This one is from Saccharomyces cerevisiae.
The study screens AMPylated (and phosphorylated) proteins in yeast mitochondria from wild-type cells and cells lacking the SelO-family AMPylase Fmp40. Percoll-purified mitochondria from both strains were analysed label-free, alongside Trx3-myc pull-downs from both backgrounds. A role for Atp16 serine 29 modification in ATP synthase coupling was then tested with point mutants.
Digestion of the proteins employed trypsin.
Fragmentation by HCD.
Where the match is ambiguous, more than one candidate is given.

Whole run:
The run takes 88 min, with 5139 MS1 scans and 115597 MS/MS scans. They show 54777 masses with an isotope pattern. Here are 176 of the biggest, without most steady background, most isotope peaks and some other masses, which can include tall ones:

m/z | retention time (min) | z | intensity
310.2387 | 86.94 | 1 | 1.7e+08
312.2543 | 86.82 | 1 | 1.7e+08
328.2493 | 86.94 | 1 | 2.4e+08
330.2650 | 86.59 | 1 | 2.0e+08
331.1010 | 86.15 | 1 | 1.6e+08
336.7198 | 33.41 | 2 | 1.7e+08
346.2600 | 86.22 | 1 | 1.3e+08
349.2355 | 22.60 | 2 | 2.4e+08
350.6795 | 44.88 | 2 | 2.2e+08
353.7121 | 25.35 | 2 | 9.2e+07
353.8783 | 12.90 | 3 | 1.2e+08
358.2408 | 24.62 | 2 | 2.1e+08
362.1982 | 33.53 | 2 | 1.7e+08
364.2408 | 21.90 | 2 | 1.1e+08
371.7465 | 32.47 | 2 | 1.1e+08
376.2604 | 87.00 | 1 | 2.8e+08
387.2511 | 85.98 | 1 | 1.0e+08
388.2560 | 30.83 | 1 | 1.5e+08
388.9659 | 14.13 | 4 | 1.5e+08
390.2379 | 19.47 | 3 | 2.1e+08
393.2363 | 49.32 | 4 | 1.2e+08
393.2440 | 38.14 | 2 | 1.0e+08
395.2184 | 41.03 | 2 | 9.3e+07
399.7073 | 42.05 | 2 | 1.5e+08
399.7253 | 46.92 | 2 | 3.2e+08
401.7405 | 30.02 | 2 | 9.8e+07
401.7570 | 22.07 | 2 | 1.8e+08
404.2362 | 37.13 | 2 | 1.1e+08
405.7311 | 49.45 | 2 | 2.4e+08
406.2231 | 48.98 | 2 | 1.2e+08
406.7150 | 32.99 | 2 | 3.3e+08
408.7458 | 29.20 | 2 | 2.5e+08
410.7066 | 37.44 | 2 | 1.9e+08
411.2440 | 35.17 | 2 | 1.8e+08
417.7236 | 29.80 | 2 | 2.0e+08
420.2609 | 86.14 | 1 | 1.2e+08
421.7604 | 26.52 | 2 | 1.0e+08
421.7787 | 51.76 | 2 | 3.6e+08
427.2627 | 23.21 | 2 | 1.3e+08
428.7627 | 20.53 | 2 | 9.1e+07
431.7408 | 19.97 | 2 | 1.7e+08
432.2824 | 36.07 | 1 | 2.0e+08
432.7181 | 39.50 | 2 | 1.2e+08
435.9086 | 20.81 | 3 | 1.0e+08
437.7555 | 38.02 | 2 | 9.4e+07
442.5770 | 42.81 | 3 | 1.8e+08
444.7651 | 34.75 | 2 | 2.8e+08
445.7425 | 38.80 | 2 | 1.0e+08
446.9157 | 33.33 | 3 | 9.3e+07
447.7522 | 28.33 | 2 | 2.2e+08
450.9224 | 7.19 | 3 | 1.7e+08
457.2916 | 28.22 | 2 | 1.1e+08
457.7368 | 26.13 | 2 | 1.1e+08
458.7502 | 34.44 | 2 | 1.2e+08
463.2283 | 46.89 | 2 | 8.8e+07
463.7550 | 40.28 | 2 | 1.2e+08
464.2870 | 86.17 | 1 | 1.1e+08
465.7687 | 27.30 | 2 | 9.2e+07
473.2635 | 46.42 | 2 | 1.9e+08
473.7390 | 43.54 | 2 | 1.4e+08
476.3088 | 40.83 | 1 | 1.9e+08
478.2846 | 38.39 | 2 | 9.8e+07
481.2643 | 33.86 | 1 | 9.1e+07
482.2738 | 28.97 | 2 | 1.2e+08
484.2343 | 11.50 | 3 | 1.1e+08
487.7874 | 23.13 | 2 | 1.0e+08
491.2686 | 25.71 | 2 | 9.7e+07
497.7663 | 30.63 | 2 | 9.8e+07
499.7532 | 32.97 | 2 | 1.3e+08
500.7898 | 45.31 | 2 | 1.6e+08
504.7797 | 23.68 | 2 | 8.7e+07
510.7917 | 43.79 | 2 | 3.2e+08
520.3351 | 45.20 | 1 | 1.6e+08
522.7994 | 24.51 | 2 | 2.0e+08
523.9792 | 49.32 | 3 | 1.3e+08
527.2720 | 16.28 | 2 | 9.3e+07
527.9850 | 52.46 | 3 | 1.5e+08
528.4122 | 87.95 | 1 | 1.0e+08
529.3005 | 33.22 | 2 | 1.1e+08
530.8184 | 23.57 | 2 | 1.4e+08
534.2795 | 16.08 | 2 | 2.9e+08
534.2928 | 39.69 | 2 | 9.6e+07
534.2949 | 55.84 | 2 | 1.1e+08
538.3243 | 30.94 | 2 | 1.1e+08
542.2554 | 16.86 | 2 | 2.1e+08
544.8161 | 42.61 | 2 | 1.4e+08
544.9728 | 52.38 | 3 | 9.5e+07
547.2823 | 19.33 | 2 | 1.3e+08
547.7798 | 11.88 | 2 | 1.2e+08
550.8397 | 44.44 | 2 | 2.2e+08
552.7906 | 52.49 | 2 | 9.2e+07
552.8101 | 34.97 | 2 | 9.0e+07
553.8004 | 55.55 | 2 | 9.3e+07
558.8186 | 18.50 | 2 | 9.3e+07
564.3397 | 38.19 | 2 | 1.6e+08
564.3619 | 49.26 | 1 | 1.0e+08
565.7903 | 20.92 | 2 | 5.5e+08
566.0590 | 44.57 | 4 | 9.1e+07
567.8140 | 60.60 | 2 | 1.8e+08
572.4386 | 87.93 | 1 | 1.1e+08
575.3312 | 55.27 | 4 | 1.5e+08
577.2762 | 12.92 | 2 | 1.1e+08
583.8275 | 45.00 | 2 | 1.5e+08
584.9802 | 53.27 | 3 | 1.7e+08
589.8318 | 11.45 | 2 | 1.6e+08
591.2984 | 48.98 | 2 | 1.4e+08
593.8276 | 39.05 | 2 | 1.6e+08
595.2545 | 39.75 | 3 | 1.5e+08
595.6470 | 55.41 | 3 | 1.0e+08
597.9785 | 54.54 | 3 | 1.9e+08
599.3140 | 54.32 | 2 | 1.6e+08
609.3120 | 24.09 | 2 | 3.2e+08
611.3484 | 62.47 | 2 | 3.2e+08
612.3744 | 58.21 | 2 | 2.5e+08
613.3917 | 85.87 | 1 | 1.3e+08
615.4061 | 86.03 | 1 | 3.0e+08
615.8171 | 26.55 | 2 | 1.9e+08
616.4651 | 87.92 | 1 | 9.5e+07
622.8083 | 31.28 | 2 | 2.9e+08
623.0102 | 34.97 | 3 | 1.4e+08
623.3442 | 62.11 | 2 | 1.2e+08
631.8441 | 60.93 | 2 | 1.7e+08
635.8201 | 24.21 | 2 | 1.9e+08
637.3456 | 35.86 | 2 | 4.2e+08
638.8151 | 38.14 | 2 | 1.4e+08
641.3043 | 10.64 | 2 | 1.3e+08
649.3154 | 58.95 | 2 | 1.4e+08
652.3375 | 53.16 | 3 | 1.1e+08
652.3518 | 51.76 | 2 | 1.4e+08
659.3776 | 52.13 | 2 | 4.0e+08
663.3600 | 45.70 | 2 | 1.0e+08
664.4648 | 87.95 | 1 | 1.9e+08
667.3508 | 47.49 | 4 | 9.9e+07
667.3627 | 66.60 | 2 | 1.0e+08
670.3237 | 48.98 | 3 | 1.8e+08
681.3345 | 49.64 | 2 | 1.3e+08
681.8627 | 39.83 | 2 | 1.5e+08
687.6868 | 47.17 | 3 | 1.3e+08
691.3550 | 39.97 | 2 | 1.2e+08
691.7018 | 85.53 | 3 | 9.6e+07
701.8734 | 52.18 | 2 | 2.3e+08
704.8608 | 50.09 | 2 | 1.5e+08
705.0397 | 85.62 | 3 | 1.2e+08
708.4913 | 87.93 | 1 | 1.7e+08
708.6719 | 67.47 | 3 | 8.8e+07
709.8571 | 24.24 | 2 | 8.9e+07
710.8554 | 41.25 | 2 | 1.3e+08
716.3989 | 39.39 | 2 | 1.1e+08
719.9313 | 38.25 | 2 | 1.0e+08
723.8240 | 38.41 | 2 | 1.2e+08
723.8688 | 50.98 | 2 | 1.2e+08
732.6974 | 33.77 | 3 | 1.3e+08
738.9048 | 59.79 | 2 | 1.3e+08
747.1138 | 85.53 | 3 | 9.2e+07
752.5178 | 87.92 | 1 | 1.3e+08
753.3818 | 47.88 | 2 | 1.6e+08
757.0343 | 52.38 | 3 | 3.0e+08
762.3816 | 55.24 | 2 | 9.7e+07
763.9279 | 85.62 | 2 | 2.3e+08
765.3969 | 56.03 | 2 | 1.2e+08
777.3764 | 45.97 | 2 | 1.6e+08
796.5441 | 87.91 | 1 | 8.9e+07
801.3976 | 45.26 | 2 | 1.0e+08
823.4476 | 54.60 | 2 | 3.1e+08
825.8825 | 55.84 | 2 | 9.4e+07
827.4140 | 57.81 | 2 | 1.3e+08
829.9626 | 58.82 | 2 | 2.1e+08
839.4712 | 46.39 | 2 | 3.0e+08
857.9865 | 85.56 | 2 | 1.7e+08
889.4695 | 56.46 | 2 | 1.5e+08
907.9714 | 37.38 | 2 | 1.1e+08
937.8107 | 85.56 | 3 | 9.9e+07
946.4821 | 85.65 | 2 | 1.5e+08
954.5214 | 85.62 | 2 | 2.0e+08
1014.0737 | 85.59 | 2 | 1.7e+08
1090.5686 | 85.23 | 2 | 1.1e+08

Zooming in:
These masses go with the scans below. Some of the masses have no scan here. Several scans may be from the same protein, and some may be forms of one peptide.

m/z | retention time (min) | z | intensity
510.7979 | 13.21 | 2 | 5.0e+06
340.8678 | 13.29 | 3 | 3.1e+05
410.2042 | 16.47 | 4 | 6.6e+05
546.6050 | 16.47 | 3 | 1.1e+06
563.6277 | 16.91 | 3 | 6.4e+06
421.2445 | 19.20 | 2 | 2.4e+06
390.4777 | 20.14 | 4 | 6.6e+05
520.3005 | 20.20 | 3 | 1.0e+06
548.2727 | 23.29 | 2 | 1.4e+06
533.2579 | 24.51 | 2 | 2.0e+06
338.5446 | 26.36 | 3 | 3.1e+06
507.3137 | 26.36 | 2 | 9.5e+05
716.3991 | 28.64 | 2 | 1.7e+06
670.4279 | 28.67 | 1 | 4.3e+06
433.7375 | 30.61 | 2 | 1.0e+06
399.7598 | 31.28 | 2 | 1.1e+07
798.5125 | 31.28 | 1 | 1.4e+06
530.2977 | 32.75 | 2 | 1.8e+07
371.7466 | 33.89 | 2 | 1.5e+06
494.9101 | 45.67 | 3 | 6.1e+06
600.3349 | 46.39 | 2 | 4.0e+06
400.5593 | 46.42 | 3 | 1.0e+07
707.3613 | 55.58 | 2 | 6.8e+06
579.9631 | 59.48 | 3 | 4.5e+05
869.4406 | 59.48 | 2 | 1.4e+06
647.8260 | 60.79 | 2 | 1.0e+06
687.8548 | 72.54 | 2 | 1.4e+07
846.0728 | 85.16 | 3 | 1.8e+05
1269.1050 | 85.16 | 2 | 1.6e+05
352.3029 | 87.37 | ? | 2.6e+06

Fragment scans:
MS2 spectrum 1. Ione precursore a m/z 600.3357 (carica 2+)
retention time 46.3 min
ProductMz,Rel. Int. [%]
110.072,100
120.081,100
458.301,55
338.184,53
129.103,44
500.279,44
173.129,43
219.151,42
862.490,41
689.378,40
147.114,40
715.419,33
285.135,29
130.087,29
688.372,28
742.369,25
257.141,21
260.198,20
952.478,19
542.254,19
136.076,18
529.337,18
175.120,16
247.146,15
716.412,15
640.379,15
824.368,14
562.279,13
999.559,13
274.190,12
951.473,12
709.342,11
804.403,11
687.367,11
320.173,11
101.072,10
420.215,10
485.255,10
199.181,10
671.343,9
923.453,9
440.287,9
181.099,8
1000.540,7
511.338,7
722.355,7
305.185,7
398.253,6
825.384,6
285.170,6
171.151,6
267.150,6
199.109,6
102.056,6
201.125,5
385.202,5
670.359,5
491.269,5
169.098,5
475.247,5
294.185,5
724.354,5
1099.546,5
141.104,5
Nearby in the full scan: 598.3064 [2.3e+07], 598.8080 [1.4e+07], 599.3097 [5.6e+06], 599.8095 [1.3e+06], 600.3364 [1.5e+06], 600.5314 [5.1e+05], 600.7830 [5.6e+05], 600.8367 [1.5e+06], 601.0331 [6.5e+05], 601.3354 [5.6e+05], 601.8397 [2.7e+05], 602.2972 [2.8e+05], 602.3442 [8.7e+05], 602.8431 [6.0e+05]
Hits:
1) TVHFWAPTLK (0.99)
From: Mitochondrial pyruvate carrier 3 (MPC3, P53311) (or a close relative)
Identified fragments: 147.114 is y1 +K | 260.198 is y2 +L | 458.301 is y4 +PT | 529.337 is y5 +A | 715.419 is y6 +W | 862.490 is y7 +F | 999.559 is y8 +H | 500.279 is y8++ | 201.125 is b2 +TV | 338.184 is b3 +H | 485.255 is b4 +F | 671.343 is b5 +W | 742.369 is b6 +A | 420.215 is b7++ +P | 129.103 is y1-H2O | 130.087 is y1-NH3 | 440.287 is y4-H2O | 491.269 is y8-H2O++ | 320.173 is b3-H2O | 724.354 is b6-H2O | 173.129 is a2 | 141.104 is int. AP-CO | 169.098 is int. AP | 181.099 is int. PT-H2O | 199.109 is int. PT | 257.141 is int. HF-CO | 285.135 is int. HF | 542.254 is int. HFWA | 110.072 is imm(H) | 120.081 is imm(F)

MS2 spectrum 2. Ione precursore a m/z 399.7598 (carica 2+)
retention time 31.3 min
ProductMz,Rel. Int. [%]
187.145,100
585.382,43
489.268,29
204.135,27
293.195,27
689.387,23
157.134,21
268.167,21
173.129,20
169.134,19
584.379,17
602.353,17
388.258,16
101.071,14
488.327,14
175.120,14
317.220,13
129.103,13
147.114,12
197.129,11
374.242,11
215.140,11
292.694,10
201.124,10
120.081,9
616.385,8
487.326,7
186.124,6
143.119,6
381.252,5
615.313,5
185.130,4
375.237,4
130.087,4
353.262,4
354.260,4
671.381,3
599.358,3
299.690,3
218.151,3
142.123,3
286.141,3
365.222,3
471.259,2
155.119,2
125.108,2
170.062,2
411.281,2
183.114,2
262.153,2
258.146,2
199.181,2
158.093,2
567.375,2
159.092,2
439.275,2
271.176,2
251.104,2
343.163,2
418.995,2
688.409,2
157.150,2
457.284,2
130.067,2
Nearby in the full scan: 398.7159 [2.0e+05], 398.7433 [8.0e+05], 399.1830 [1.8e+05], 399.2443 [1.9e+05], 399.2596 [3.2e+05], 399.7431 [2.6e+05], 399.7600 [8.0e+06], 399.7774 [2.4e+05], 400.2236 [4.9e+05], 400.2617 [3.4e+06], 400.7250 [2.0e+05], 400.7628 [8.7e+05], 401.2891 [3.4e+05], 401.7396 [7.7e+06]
Hits:
1) TLPVALGK (0.99)
From: Small ribosomal subunit protein mS29 (RSM23, Q01163)
Identified fragments: 147.114 is y1 +K | 204.135 is y2 +G | 317.220 is y3 +L | 388.258 is y4 +A | 487.326 is y5 +V | 584.379 is y6 +P | 292.694 is y6++ | 215.140 is b2 +TL | 129.103 is y1-H2O | 130.087 is y1-NH3 | 186.124 is y2-H2O | 197.129 is b2-H2O | 187.145 is a2 | 268.167 is int. PVA | 381.252 is int. LPVA

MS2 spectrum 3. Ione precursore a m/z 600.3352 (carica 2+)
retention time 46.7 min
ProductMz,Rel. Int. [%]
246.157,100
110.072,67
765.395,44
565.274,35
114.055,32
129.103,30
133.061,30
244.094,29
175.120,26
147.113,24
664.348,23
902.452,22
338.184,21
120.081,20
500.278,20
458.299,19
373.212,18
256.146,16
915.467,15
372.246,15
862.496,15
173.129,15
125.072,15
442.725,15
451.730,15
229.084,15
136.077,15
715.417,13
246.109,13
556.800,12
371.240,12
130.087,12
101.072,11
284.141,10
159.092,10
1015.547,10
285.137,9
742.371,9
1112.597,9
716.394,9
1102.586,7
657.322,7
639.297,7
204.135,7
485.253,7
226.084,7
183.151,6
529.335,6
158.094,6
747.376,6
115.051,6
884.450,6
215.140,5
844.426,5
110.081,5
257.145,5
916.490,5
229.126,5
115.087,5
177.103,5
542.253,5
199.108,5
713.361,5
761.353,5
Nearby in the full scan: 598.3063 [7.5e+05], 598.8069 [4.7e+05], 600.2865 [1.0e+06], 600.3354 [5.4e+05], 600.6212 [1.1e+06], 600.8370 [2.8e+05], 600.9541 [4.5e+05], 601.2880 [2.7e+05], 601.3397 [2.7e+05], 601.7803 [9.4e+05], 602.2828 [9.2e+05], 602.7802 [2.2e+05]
Same precursor as scan 1 and at about the same time. Shared peaks include scan 1's b4, b6, y1, y4, y5, y6, y7 and y8++.
Hits:
1) TVHFWAPTLK (0.99)
From: Mitochondrial pyruvate carrier 3 (MPC3, P53311) (or a close relative)
Identified fragments: 147.113 is y1 +K | 458.299 is y4 +PTL | 529.335 is y5 +A | 715.417 is y6 +W | 862.496 is y7 +F | 500.278 is y8++ +H | 338.184 is b3 +TVH | 485.253 is b4 +F | 742.371 is b6 +WA | 129.103 is y1-H2O | 130.087 is y1-NH3 | 173.129 is a2 | 542.253 is int. HFWA | 110.072 is imm(H) | 120.081 is imm(F) | 159.092 is imm(W)

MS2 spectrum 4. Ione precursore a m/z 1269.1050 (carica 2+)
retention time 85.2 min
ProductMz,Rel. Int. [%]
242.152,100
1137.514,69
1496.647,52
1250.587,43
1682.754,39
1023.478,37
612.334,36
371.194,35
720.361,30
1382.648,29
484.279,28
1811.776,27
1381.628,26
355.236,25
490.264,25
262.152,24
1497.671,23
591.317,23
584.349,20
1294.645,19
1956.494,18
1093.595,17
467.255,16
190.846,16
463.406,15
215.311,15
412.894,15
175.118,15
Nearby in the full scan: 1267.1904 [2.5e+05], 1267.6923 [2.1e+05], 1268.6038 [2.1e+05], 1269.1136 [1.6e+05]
Hits:
1) LQIEQLEWDMLNSTDETEVSR as its M+1 isotope (0.99)
From: External NADH-ubiquinone oxidoreductase 2, mitochondrial (NDE2, Q07500)
Identified fragments: 175.118 is y1 +R | 262.152 is y2 +S | 490.264 is y4 +EV | 591.317 is y5 +T | 720.361 is y6 +E | 1023.478 is y9 +STD | 1137.514 is y10 +N | 1250.587 is y11 +L | 1381.628 is y12 +M | 1496.647 is y13 +D | 1682.754 is y14 +W | 1811.776 is y15 +E | 242.152 is b2 +LQ | 355.236 is b3 +I | 484.279 is b4 +E | 612.334 is b5 +Q | 467.255 is b4-NH3 | 1382.648 is b11-NH3 | 371.194 is int. QIE

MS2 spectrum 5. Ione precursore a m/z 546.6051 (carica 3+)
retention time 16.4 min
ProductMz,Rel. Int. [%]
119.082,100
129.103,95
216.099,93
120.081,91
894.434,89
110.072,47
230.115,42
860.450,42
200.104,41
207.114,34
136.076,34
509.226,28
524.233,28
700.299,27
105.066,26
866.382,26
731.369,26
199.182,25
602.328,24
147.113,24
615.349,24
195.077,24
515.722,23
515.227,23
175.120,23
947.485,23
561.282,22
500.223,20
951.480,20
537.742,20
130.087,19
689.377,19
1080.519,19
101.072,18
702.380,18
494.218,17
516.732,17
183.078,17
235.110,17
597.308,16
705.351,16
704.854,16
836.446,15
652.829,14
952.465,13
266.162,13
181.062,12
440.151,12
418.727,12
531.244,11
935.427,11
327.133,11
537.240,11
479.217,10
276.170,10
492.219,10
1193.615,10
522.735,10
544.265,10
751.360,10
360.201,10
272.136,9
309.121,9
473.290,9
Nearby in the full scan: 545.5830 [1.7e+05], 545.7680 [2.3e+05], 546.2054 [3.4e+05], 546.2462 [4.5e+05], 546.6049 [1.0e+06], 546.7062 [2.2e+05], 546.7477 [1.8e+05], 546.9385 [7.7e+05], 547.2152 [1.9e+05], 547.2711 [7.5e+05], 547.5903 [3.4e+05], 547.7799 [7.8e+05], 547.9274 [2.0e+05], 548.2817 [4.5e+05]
Hits:
1) TQSQIEDFKYNHK (0.99)
From: External NADH-ubiquinone oxidoreductase 1, mitochondrial (NDE1, P40215)
Identified fragments: 147.113 is y1 +K | 561.282 is y4 +YNH | 689.377 is y5 +K | 836.446 is y6 +F | 418.727 is y6++ | 951.480 is y7 +D | 1080.519 is y8 +E | 1193.615 is y9 +I | 597.308 is y9++ | 704.854 is y11++ +SQ | 230.115 is b2 +TQ | 129.103 is y1-H2O | 130.087 is y1-NH3 | 266.162 is y2-H2O | 652.829 is y10-NH3++ | 101.072 is imm(Q) | 110.072 is imm(H) | 120.081 is imm(F) | 136.076 is imm(Y) | 705.351 is y11++ iso1

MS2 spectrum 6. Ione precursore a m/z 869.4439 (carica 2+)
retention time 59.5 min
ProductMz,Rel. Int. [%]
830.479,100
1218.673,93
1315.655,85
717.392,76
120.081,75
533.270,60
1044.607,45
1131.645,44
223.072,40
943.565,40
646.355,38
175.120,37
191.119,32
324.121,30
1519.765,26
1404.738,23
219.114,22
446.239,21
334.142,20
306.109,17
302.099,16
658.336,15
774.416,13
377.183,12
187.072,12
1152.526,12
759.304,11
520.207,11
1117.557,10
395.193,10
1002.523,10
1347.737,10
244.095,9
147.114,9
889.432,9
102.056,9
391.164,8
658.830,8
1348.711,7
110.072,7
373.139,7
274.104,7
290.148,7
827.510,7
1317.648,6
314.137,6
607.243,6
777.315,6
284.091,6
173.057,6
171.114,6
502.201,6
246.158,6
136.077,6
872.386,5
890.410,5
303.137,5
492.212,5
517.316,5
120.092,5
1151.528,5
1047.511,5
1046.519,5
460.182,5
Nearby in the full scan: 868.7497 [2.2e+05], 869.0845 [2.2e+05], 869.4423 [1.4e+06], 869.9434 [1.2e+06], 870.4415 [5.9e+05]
Hits:
1) FAN(deam)GESSTILAISGVDR (0.99)
From: Small ribosomal subunit protein mS29 (RSM23, Q01163)
Identified fragments: 175.120 is y1 +R | 290.148 is y2 +D | 446.239 is y4 +GV | 533.270 is y5 +S | 646.355 is y6 +I | 717.392 is y7 +A | 830.479 is y8 +L | 943.565 is y9 +I | 1044.607 is y10 +T | 1131.645 is y11 +S | 1218.673 is y12 +S | 1404.738 is y14 +GE | 1519.765 is y15 +N(deam) | 219.114 is b2 +FA | 334.142 is b3 +N(deam) | 391.164 is b4 +G | 520.207 is b5 +E | 607.243 is b6 +S | 502.201 is b5-H2O | 777.315 is b8-H2O | 191.119 is a2 | 492.212 is a5 | 173.057 is int. N(deam)G | 187.072 is int. AN(deam) | 244.095 is int. AN(deam)G | 274.104 is int. GES | 284.091 is int. N(deam)GE-H2O | 302.099 is int. N(deam)GE | 373.139 is int. AN(deam)GE | 102.056 is imm(E) | 120.081 is imm(F)

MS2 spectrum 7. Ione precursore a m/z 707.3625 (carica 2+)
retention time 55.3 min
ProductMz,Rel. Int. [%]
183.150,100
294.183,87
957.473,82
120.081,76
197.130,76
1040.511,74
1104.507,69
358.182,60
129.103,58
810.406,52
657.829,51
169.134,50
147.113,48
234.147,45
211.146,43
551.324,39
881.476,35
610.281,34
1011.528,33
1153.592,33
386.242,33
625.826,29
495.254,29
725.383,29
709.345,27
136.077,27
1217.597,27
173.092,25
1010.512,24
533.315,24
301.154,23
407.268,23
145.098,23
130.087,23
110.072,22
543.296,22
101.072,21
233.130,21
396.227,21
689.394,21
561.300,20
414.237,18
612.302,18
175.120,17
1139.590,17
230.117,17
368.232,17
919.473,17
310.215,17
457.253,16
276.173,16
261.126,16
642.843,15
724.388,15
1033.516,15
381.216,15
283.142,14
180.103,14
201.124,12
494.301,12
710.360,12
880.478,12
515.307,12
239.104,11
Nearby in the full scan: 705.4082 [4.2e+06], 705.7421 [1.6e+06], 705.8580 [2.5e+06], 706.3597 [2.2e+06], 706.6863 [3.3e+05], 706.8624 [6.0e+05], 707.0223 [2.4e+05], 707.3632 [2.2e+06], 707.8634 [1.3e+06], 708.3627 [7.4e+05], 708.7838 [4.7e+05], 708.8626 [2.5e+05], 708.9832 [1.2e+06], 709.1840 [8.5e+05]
Hits:
1) VPIM(ox)FTVDNFSK (0.99)
From: Small ribosomal subunit protein mS29 (RSM23, Q01163)
Identified fragments: 147.113 is y1 +K | 234.147 is y2 +S | 381.216 is y3 +F | 495.254 is y4 +N | 610.281 is y5 +D | 709.345 is y6 +V | 810.406 is y7 +T | 957.473 is y8 +F | 1104.507 is y9 +M(ox) | 1217.597 is y10 +I | 657.829 is y11++ +P | 197.130 is b2 +VP | 310.215 is b3 +I | 457.253 is b4 +M(ox) | 919.473 is b8 | 1033.516 is b9 +N | 129.103 is y1-H2O | 130.087 is y1-NH3 | 1040.511 is y9-CH4SO | 1153.592 is y10-CH4SO | 625.826 is y11-CH4SO++ | 169.134 is a2 | 358.182 is int. PIM(ox) | 120.081 is imm(F)

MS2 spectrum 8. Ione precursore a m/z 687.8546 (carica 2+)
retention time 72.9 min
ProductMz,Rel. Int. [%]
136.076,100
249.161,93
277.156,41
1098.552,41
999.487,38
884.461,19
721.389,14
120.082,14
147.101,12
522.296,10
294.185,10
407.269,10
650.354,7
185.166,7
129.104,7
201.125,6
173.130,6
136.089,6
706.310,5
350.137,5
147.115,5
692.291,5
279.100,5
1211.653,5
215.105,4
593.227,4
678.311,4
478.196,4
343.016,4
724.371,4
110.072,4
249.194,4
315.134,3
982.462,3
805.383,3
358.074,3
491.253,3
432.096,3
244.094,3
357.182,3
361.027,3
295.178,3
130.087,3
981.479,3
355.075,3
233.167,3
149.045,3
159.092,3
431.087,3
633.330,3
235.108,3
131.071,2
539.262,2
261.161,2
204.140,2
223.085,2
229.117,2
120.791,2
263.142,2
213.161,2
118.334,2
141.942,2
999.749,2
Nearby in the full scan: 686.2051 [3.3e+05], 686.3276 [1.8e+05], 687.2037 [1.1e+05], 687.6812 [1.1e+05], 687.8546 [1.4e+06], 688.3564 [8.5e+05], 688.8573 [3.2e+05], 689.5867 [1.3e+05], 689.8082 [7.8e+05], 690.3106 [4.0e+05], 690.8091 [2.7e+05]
Hits:
1) YLVDYAQDLFK (0.99)
From: External NADH-ubiquinone oxidoreductase 1, mitochondrial (NDE1, P40215)
Identified fragments: 147.115 is y1 +K | 294.185 is y2 +F | 407.269 is y3 +L | 522.296 is y4 +D | 650.354 is y5 +Q | 721.389 is y6 +A | 884.461 is y7 +Y | 999.487 is y8 +D | 1098.552 is y9 +V | 1211.653 is y10 +L | 277.156 is b2 +YL | 491.253 is b4 +VD | 129.104 is y1-H2O | 130.087 is y1-NH3 | 633.330 is y5-NH3 | 981.479 is y8-H2O | 982.462 is y8-NH3 | 249.161 is a2 | 185.166 is int. LV-CO | 213.161 is int. LV | 215.105 is int. VD | 233.167 is int. LF-CO | 235.108 is int. YA | 244.094 is int. QD | 261.161 is int. LF | 279.100 is int. DY | 315.134 is int. AQD | 350.137 is int. DYA | 357.182 is int. QDL | 478.196 is int. DYAQ | 120.082 is imm(F) | 136.076 is imm(Y)

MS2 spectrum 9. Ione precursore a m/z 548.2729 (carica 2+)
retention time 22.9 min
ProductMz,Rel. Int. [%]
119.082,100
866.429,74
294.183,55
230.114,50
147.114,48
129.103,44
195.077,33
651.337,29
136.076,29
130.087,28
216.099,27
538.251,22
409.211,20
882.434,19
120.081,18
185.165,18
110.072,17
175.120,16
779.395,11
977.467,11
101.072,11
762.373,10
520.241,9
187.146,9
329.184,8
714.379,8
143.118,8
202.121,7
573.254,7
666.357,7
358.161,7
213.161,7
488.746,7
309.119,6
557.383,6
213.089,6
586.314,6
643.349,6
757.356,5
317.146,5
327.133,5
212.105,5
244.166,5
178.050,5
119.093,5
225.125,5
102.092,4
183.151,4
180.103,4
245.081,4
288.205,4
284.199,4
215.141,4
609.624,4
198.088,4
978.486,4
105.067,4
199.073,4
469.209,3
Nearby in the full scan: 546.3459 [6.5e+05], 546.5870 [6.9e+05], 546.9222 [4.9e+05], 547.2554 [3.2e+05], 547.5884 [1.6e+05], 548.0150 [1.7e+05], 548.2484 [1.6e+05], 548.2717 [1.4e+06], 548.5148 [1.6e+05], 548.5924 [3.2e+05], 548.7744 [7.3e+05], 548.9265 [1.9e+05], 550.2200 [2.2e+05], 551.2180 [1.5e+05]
Relative to scan 5, the neutral mass is about 542.26 Da lighter. Shared peaks include that scan's b2 and y1. Shifted by that mass: that scan's y6 to 294.183 (y2 here), y7 to 409.211 (y3 here), y8 to 538.251 (y4 here), y9 to 651.337 (y5 here).
Hits:
1) TQSQIEDFK (0.99)
From: External NADH-ubiquinone oxidoreductase 1, mitochondrial (NDE1, P40215)
Identified fragments: 147.114 is y1 +K | 294.183 is y2 +F | 409.211 is y3 +D | 538.251 is y4 +E | 651.337 is y5 +I | 779.395 is y6 +Q | 866.429 is y7 +S | 230.114 is b2 +TQ | 317.146 is b3 +S | 129.103 is y1-H2O | 130.087 is y1-NH3 | 520.241 is y4-H2O | 762.373 is y6-NH3 | 977.467 is y8-NH3 | 488.746 is y8-H2O++ | 212.105 is b2-H2O | 213.089 is b2-NH3 | 202.121 is a2 | 198.088 is int. QS-H2O | 216.099 is int. QS | 329.184 is int. SQI | 358.161 is int. IED | 101.072 is imm(Q) | 120.081 is imm(F)

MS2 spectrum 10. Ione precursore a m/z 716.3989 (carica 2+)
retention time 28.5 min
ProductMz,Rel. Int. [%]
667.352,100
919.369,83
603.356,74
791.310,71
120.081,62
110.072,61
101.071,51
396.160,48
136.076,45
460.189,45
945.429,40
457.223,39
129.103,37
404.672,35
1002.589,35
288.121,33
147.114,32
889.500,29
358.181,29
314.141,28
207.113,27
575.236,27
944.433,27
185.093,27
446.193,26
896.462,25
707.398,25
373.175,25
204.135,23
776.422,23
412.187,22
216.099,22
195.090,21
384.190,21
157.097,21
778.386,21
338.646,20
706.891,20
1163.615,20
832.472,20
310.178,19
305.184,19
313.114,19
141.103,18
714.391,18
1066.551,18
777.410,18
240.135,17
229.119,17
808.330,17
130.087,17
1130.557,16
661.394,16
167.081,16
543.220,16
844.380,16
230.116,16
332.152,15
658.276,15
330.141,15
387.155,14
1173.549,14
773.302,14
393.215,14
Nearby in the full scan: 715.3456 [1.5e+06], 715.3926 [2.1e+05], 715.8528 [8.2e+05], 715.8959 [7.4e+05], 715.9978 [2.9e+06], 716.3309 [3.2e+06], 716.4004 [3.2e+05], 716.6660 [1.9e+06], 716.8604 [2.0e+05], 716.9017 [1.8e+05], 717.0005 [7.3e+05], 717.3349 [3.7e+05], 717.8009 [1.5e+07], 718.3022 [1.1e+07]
Hits:
1) QSNVLLDKDITGK as its M+1 isotope (0.99)
From: Small ribosomal subunit protein mS29 (RSM23, Q01163)
Identified fragments: 147.114 is y1 +K | 204.135 is y2 +G | 305.184 is y3 +T | 661.394 is y6 +KDI | 776.422 is y7 +D | 889.500 is y8 +L | 1002.589 is y9 +L | 216.099 is b2 +QS | 330.141 is b3 +N | 129.103 is y1-H2O | 130.087 is y1-NH3 | 313.114 is b3-NH3 | 412.187 is b4-NH3 | 101.071 is a1 | 706.891 is p-H2O++ | 707.398 is p-NH3++

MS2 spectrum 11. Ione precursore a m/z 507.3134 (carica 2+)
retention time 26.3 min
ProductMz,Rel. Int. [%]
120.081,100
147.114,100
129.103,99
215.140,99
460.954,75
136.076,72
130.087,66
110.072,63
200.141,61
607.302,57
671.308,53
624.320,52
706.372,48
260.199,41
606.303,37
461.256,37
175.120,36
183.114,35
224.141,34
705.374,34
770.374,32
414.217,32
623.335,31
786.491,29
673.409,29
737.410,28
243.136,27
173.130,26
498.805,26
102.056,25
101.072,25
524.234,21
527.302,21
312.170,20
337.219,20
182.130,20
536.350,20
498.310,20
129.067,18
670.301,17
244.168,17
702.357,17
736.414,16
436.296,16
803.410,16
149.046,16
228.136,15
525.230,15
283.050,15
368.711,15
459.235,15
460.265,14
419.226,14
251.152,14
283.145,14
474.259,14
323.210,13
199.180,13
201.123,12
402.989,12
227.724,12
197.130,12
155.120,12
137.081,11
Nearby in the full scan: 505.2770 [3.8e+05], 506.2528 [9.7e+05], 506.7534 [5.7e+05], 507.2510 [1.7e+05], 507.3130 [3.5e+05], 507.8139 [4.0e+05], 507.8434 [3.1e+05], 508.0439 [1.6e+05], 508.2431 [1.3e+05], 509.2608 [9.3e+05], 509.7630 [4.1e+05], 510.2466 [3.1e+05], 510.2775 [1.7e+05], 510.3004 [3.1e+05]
Hits:
1) QVIHYIIK (0.99)
From: Mitochondrial pyruvate carrier 3 (MPC3, P53311)
Identified fragments: 147.114 is y1 +K | 260.199 is y2 +I | 536.350 is y4 +YI | 673.409 is y5 +H | 786.491 is y6 +I | 228.136 is b2 +QV | 129.103 is y1-H2O | 130.087 is y1-NH3 | 323.210 is b3-H2O | 460.265 is b4-H2O | 461.256 is b4-NH3 | 623.335 is b5-H2O | 624.320 is b5-NH3 | 312.170 is b5-H2O++ | 736.414 is b6-H2O | 737.410 is b6-NH3 | 368.711 is b6-H2O++ | 101.072 is a1 | 200.141 is a2 | 498.310 is p-H2O++ | 498.805 is p-NH3++ | 414.217 is int. IHY | 527.302 is int. IHYI | 110.072 is imm(H) | 136.076 is imm(Y) | 137.081 is imm(Y) iso1

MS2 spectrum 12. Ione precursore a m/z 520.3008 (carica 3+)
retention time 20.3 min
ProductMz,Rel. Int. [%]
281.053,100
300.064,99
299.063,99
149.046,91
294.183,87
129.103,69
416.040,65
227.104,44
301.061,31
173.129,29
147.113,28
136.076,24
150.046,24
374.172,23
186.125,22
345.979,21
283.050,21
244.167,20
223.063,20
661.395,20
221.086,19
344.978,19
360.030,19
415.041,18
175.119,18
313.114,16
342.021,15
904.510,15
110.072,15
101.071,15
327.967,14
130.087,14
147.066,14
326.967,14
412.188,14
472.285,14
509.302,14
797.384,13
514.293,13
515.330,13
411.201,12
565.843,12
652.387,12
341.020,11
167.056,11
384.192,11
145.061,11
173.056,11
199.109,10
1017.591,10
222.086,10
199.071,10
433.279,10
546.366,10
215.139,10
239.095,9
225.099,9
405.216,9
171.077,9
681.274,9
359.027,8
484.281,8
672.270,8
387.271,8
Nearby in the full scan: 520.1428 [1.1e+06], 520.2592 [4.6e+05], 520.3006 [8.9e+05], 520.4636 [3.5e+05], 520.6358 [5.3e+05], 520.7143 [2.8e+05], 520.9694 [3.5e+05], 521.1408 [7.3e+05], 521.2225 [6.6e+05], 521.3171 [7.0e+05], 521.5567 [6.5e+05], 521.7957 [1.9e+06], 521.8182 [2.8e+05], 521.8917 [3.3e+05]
Hits:
1) QSNVLLDKDITGKK (0.90)
From: Small ribosomal subunit protein mS29 (RSM23, Q01163)
Identified fragments: 147.113 is y1 +K | 433.279 is y4 +TGK | 546.366 is y5 +I | 661.395 is y6 +D | 904.510 is y8 +DK | 1017.591 is y9 +L | 509.302 is y9++ | 565.843 is y10++ +L | 129.103 is y1-H2O | 130.087 is y1-NH3 | 199.071 is b2-NH3 | 313.114 is b3-NH3 | 411.201 is b4-H2O | 412.188 is b4-NH3 | 101.071 is a1 | 514.293 is p-H2O+++

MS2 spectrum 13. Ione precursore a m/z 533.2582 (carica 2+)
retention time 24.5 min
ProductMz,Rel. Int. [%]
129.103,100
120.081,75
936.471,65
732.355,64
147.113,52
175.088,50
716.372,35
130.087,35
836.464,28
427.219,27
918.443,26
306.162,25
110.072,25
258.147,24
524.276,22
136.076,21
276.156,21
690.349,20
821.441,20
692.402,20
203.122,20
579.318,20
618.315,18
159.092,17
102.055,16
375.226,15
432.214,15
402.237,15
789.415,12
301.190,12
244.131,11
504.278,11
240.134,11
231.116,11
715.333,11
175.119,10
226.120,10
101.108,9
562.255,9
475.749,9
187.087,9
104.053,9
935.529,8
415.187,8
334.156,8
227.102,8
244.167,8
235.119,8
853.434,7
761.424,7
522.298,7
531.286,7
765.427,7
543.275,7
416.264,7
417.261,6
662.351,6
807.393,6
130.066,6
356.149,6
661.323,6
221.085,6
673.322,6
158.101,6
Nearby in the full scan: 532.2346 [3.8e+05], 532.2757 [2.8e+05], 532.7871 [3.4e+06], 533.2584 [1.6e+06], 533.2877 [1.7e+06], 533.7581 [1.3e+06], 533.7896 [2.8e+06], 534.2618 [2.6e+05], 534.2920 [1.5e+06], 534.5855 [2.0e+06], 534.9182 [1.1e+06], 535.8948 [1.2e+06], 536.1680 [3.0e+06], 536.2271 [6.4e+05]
Hits:
1) FWNSETGPK (0.99)
From: Mitochondrial pyruvate carrier 3 (MPC3, P53311)
Identified fragments: 147.113 is y1 +K | 244.167 is y2 +P | 301.190 is y3 +G | 402.237 is y4 +T | 531.286 is y5 +E | 618.315 is y6 +S | 732.355 is y7 +N | 918.443 is y8 +W | 334.156 is b2 +FW | 129.103 is y1-H2O | 130.087 is y1-NH3 | 715.333 is y7-NH3 | 306.162 is a2 | 101.108 is imm(K) | 102.055 is imm(E) | 120.081 is imm(F) | 159.092 is imm(W)
Likely also present: KDELGFVEK [z=2] - 244.131 is b2 | 276.156 is y2 | 375.226 is y3 | 522.298 is y4 | 579.318 is y5 | 690.349 is b6 | 692.402 is y6 | 789.415 is b7 | 821.441 is y7 | 936.471 is y8

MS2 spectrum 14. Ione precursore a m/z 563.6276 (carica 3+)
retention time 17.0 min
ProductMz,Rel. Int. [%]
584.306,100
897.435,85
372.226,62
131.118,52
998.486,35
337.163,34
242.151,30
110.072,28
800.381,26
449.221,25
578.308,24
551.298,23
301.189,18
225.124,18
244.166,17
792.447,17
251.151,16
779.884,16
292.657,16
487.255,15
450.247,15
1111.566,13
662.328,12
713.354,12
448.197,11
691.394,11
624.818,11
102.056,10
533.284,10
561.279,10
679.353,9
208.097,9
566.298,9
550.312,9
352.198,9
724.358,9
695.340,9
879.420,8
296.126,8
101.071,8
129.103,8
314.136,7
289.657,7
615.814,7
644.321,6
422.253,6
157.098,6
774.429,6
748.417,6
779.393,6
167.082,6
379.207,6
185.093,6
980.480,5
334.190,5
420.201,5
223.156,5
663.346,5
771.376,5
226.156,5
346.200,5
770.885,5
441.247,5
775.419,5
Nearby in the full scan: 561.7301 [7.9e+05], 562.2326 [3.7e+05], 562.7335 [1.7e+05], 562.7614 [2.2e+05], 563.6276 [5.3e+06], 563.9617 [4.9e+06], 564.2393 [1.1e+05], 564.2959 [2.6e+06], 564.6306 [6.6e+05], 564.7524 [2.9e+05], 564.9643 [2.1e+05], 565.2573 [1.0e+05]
Hits:
1) TLTYVIGENHDLWK (0.60)
2) something else (0.40)
From: Inactive diphosphatase DCS2 (DCS2, Q12123), if the peptide is right
Identified fragments: 998.486 is y8 | 1111.566 is y9 +I | 578.308 is b5 | 691.394 is b6 +I | 748.417 is b7 +G | 102.056 is imm(E) | 110.072 is imm(H)

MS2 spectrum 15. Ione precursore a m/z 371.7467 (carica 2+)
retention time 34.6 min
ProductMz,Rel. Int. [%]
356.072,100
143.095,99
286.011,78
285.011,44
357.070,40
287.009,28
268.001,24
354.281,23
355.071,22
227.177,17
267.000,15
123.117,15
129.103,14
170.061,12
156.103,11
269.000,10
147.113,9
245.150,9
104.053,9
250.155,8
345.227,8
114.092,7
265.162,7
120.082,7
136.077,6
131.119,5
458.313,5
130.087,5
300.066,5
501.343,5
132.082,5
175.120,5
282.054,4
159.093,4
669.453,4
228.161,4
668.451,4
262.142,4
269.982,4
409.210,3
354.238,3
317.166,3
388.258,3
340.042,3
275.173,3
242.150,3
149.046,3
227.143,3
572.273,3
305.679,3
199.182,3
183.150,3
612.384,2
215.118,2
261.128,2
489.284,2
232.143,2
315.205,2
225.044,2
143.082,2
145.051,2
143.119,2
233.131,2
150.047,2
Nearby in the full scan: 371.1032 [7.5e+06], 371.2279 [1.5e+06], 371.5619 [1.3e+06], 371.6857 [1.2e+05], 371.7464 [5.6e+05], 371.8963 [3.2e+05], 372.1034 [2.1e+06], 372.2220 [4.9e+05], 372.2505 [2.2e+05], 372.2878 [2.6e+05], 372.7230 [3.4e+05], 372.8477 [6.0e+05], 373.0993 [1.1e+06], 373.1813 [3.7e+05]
Hits:
1) LQLLGAK (0.90)
From: External NADH-ubiquinone oxidoreductase 1, mitochondrial (NDE1, P40215)
Identified fragments: 147.113 is y1 +K | 275.173 is y3 +GA | 388.258 is y4 +L | 501.343 is y5 +L | 315.205 is y6++ +Q | 242.150 is b2 +LQ | 129.103 is y1-H2O | 130.087 is y1-NH3

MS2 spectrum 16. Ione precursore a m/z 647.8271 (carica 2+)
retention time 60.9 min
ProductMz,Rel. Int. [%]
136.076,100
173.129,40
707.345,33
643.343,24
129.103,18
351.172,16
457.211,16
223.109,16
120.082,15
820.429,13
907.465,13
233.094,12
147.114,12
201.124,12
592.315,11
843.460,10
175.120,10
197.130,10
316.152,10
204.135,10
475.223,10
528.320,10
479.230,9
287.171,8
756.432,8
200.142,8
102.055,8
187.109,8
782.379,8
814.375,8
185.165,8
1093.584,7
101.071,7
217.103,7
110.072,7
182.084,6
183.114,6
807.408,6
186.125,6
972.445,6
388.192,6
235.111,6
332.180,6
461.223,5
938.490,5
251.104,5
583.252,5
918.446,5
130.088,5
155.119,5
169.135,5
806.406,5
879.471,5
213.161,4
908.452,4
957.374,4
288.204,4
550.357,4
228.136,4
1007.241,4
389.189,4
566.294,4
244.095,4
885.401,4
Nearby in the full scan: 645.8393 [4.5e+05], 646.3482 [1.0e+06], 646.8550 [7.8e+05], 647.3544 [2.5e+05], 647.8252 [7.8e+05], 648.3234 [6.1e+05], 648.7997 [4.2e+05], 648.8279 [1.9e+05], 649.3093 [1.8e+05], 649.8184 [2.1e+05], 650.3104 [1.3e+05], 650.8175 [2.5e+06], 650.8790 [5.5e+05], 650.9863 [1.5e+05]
Hits:
1) (pyro)-QIYSLDLQM(ox)GK (0.99)
From: Small ribosomal subunit protein mS29 (RSM23, Q01163)
Identified fragments: 147.114 is y1 +K | 204.135 is y2 +G | 351.172 is y3 +M(ox) | 479.230 is y4 +Q | 592.315 is y5 +L | 707.345 is y6 +D | 820.429 is y7 +L | 907.465 is y8 +S | 388.192 is b3 +(pyro)-QIY | 475.223 is b4 +S | 129.103 is y1-H2O | 130.088 is y1-NH3 | 186.125 is y2-H2O | 187.109 is y2-NH3 | 287.171 is y3-CH4SO | 461.223 is y4-H2O | 528.320 is y5-CH4SO | 643.343 is y6-CH4SO | 756.432 is y7-CH4SO | 843.460 is y8-CH4SO | 457.211 is b4-H2O | 197.130 is a2 | 173.129 is int. SL-CO | 183.114 is int. SL-H2O | 201.124 is int. SL | 223.109 is int. YS-CO | 233.094 is int. YS-H2O | 251.104 is int. YS | 316.152 is int. SLD | 389.189 is int. LQM(ox) | 101.071 is imm(Q) | 136.076 is imm(Y)

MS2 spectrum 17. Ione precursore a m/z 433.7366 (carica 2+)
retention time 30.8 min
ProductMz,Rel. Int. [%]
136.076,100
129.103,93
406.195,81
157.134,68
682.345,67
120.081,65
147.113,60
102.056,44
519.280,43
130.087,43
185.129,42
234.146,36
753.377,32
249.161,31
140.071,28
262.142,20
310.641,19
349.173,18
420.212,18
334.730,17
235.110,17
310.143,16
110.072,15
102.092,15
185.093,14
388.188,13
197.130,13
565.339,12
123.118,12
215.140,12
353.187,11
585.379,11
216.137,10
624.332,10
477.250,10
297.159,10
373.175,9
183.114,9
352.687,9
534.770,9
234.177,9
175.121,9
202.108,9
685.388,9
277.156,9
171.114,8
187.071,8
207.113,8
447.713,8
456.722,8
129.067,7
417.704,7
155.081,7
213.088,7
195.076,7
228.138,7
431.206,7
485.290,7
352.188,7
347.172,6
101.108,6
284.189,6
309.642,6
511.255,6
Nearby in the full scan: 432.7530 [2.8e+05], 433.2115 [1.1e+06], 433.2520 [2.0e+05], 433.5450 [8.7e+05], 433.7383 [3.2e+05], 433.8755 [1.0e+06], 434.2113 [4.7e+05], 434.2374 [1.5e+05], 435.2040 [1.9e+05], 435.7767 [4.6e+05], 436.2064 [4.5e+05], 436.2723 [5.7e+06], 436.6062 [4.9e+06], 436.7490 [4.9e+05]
Hits:
1) LAYIGSDK (0.99)
From: External NADH-ubiquinone oxidoreductase 1, mitochondrial (NDE1, P40215)
Identified fragments: 147.113 is y1 +K | 262.142 is y2 +D | 349.173 is y3 +S | 406.195 is y4 +G | 519.280 is y5 +I | 682.345 is y6 +Y | 753.377 is y7 +A | 185.129 is b2 +LA | 129.103 is y1-H2O | 130.087 is y1-NH3 | 388.188 is y4-H2O | 157.134 is a2 | 171.114 is int. IG | 207.113 is int. AY-CO | 235.110 is int. AY | 249.161 is int. YI-CO | 277.156 is int. YI | 373.175 is int. IGSD | 101.108 is imm(K) | 136.076 is imm(Y)

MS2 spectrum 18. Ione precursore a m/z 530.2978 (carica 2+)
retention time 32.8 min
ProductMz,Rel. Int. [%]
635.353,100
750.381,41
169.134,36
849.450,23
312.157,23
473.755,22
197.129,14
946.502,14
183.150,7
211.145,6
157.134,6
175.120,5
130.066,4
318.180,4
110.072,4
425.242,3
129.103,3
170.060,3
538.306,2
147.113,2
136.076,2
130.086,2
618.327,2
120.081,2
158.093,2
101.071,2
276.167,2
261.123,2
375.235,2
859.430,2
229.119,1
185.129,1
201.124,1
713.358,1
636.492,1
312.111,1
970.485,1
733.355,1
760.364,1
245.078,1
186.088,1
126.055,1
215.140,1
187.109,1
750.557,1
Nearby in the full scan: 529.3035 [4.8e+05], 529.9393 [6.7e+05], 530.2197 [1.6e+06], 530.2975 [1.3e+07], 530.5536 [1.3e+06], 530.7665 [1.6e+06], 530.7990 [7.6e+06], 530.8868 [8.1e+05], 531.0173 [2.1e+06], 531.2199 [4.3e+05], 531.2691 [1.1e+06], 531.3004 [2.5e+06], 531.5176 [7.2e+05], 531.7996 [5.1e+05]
Hits:
1) IPVDPYVTR (0.99)
From: Small ribosomal subunit protein mS29 (RSM23, Q01163)
Identified fragments: 175.120 is y1 +R | 276.167 is y2 +T | 375.235 is y3 +V | 538.306 is y4 +Y | 635.353 is y5 +P | 318.180 is y5++ | 750.381 is y6 +D | 849.450 is y7 +V | 946.502 is y8 +P | 473.755 is y8++ | 211.145 is b2 +IP | 425.242 is b4 +VD | 158.093 is y1-NH3 | 618.327 is y5-NH3 | 733.355 is y6-NH3 | 183.150 is a2 | 169.134 is int. PV-CO | 197.129 is int. PV | 201.124 is int. VT | 261.123 is int. PY | 312.157 is int. PVD | 136.076 is imm(Y)

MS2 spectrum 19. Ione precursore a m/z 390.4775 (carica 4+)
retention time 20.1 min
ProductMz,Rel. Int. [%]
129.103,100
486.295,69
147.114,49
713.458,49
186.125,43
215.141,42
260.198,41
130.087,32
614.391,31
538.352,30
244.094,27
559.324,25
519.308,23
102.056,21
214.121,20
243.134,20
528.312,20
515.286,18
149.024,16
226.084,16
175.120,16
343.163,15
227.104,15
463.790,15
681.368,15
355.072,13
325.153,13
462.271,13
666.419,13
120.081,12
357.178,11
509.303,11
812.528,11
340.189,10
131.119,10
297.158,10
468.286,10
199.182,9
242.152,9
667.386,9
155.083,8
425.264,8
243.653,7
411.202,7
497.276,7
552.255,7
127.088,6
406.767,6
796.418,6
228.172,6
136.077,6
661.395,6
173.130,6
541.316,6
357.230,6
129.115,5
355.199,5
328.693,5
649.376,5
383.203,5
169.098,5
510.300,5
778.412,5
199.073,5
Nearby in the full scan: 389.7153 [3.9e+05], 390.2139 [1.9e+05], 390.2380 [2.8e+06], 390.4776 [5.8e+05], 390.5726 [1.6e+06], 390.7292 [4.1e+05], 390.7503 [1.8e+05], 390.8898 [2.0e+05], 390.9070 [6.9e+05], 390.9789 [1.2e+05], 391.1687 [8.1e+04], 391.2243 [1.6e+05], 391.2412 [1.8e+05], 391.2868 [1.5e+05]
The same neutral mass as scan 12, in a different charge state and at about the same time. Shared peaks include scan 12's y1, y6 and y9++.
Hits:
1) QSNVLLDKDITGKK (0.60)
2) something else (0.40)
From: Small ribosomal subunit protein mS29 (RSM23, Q01163), if the peptide is right
Identified fragments: 147.114 is y1 +K | 661.395 is y6 | 509.303 is y9++ +LDK | 129.103 is y1-H2O | 130.087 is y1-NH3 | 199.073 is b2-NH3 | 411.202 is b4-H2O
Likely also present: LENVVKPEIK [z=3] - 243.134 is b2 | 260.198 is y2 | 357.178 is b3 | 486.295 is y4 | 614.391 is y5 | 713.458 is y6 | 812.528 is y7

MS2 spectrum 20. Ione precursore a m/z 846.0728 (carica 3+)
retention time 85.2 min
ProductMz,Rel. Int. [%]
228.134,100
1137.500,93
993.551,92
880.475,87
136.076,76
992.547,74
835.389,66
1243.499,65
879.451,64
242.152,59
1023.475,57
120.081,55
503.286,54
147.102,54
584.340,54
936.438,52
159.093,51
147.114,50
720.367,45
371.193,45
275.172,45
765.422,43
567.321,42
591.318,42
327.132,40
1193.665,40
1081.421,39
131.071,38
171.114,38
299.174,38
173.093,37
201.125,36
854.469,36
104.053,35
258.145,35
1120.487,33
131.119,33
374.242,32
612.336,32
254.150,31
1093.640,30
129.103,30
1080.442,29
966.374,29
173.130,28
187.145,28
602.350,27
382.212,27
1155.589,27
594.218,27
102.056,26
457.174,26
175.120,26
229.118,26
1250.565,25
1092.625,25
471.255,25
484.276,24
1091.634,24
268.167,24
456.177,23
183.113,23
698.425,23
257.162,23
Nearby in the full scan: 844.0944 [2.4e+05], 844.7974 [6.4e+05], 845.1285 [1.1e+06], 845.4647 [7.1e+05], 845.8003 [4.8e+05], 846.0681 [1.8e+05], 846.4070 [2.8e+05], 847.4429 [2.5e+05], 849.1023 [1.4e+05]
Hits:
1) LQIEQLEWDMLNSTDETEVSR (0.99)
From: External NADH-ubiquinone oxidoreductase 2, mitochondrial (NDE2, Q07500)
Identified fragments: 175.120 is y1 +R | 591.318 is y5 | 720.367 is y6 +E | 835.389 is y7 +D | 936.438 is y8 +T | 1023.475 is y9 +S | 1137.500 is y10 +N | 1250.565 is y11 +L | 242.152 is b2 +LQ | 484.276 is b4 +IE | 612.336 is b5 +Q | 854.469 is b7 +LE | 1155.589 is b9 +WD | 1120.487 is y10-NH3 | 371.193 is int. QIE | 102.056 is imm(E) | 104.053 is imm(M) | 159.093 is imm(W)

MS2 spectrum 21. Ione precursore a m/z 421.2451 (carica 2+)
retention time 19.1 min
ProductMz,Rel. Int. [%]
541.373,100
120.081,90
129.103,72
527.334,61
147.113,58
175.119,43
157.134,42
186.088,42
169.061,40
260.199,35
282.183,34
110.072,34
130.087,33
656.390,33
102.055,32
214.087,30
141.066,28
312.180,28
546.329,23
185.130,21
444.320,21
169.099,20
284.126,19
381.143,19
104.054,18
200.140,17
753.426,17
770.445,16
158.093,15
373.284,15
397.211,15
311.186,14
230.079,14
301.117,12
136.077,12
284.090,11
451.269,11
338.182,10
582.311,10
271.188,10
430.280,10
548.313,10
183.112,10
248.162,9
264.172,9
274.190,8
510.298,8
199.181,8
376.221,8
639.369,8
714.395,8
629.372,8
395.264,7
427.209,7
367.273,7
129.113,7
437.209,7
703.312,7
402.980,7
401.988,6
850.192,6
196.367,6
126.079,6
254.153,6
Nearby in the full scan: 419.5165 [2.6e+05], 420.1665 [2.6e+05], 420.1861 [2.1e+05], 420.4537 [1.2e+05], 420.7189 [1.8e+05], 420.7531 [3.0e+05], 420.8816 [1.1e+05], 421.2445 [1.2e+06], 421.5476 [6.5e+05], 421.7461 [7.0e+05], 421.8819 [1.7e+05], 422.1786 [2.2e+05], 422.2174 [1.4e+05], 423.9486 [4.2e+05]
Hits:
1) ANDPALLK (0.99)
From: Small ribosomal subunit protein mS29 (RSM23, Q01163)
Identified fragments: 147.113 is y1 +K | 260.199 is y2 +L | 373.284 is y3 +L | 444.320 is y4 +A | 541.373 is y5 +P | 271.188 is y5++ | 770.445 is y7 +ND | 186.088 is b2 +AN | 301.117 is b3 +D | 129.103 is y1-H2O | 130.087 is y1-NH3 | 639.369 is y6-NH3 | 753.426 is y7-NH3 | 169.061 is b2-NH3 | 284.090 is b3-NH3 | 381.143 is b4-NH3 | 158.093 is a2 | 282.183 is int. PAL | 284.126 is int. DPA | 397.211 is int. DPAL

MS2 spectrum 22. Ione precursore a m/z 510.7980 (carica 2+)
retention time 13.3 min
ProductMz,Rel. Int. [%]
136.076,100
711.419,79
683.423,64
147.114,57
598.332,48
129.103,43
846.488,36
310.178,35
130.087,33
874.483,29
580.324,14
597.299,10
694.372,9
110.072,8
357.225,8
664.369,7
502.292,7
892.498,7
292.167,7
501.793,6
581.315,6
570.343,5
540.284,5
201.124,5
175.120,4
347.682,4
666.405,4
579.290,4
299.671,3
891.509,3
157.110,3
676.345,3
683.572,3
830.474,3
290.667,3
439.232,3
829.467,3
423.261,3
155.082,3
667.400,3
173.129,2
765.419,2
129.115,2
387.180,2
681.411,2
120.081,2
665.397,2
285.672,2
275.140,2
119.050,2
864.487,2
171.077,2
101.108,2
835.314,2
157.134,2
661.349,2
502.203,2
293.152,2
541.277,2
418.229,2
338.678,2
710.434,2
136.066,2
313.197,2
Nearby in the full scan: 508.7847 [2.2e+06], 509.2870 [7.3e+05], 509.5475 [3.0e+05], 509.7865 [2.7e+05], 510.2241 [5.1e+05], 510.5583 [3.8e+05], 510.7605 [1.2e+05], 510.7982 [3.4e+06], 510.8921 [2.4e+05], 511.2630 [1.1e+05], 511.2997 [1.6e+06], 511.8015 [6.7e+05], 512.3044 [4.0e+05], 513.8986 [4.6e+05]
Hits:
1) RVTPGSLYK (0.99)
From: Small ribosomal subunit protein mS29 (RSM23, Q01163)
Identified fragments: 147.114 is y1 +K | 310.178 is y2 +Y | 423.261 is y3 +L | 664.369 is y6 +PGS | 765.419 is y7 +T | 864.487 is y8 +V | 357.225 is b3 +RVT | 598.332 is b6 +PGS | 299.671 is b6++ | 711.419 is b7 +L | 874.483 is b8 +Y | 129.103 is y1-H2O | 130.087 is y1-NH3 | 292.167 is y2-H2O | 293.152 is y2-NH3 | 580.324 is b6-H2O | 290.667 is b6-H2O++ | 129.115 is a1 | 570.343 is a6 | 683.423 is a7 | 846.488 is a8 | 501.793 is p-H2O++ | 155.082 is int. PG | 173.129 is int. VT-CO | 201.124 is int. VT | 101.108 is imm(K) | 136.076 is imm(Y) | 502.292 is p-H2O++ iso1

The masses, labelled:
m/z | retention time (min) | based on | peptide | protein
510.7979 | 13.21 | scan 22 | RVTPGSLYK | RSM23
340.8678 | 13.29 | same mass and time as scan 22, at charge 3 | RVTPGSLYK | RSM23
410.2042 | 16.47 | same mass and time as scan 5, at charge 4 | TQSQIEDFKYNHK | NDE1
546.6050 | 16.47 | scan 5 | TQSQIEDFKYNHK | NDE1
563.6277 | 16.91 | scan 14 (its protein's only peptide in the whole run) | TLTYVIGENHDLWK (uncertain) | DCS2, if the peptide is right (rests on one peptide)
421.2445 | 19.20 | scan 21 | ANDPALLK | RSM23
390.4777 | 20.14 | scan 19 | QSNVLLDKDITGKK (uncertain) | RSM23, if the peptide is right
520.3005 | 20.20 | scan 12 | QSNVLLDKDITGKK | RSM23
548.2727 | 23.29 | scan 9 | TQSQIEDFK | NDE1
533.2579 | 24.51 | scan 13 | FWNSETGPK | MPC3
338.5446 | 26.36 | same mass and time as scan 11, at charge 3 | QVIHYIIK | MPC3
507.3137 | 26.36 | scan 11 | QVIHYIIK | MPC3
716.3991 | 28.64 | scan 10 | QSNVLLDKDITGK as its M+1 isotope | RSM23
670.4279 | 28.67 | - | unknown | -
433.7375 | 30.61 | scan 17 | LAYIGSDK | NDE1
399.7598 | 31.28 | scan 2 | TLPVALGK | RSM23
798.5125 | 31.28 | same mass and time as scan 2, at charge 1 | TLPVALGK | RSM23
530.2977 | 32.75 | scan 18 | IPVDPYVTR | RSM23
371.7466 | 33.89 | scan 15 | LQLLGAK | NDE1
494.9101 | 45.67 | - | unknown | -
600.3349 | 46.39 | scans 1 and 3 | TVHFWAPTLK | MPC3 (or a close relative)
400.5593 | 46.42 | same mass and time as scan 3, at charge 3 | TVHFWAPTLK | MPC3 (or a close relative)
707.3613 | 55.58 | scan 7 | VPIM(ox)FTVDNFSK | RSM23
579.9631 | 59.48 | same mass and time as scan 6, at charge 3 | FAN(deam)GESSTILAISGVDR | RSM23
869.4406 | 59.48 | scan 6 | FAN(deam)GESSTILAISGVDR | RSM23
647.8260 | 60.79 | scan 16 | (pyro)-QIYSLDLQM(ox)GK | RSM23
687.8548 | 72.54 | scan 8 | YLVDYAQDLFK | NDE1
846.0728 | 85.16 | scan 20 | LQIEQLEWDMLNSTDETEVSR | NDE2
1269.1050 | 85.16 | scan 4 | LQIEQLEWDMLNSTDETEVSR as its M+1 isotope | NDE2
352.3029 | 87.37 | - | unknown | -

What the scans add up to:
- Scans 1, 3, 11 and 13: 3 peptides of Mitochondrial pyruvate carrier 3 (MPC3, P53311). These scans cover residues 13-31 and 109-116 of its 146 residues. 1 of the peptides could also come from a close relative.
- Scans 2, 6, 7, 10, 12, 16, 18, 21 and 22: 9 peptides of Small ribosomal subunit protein mS29 (RSM23, Q01163). These scans cover residues 50-58, 215-222, 285-296, 312-322, 334-350, 354-370 and 408-421 of its 450 residues. Scan 19 may belong here too.
- Scans 5, 8, 9, 15 and 17: 5 peptides of External NADH-ubiquinone oxidoreductase 1, mitochondrial (NDE1, P40215). These scans cover residues 330-340, 411-417, 482-494 and 497-504 of its 560 residues.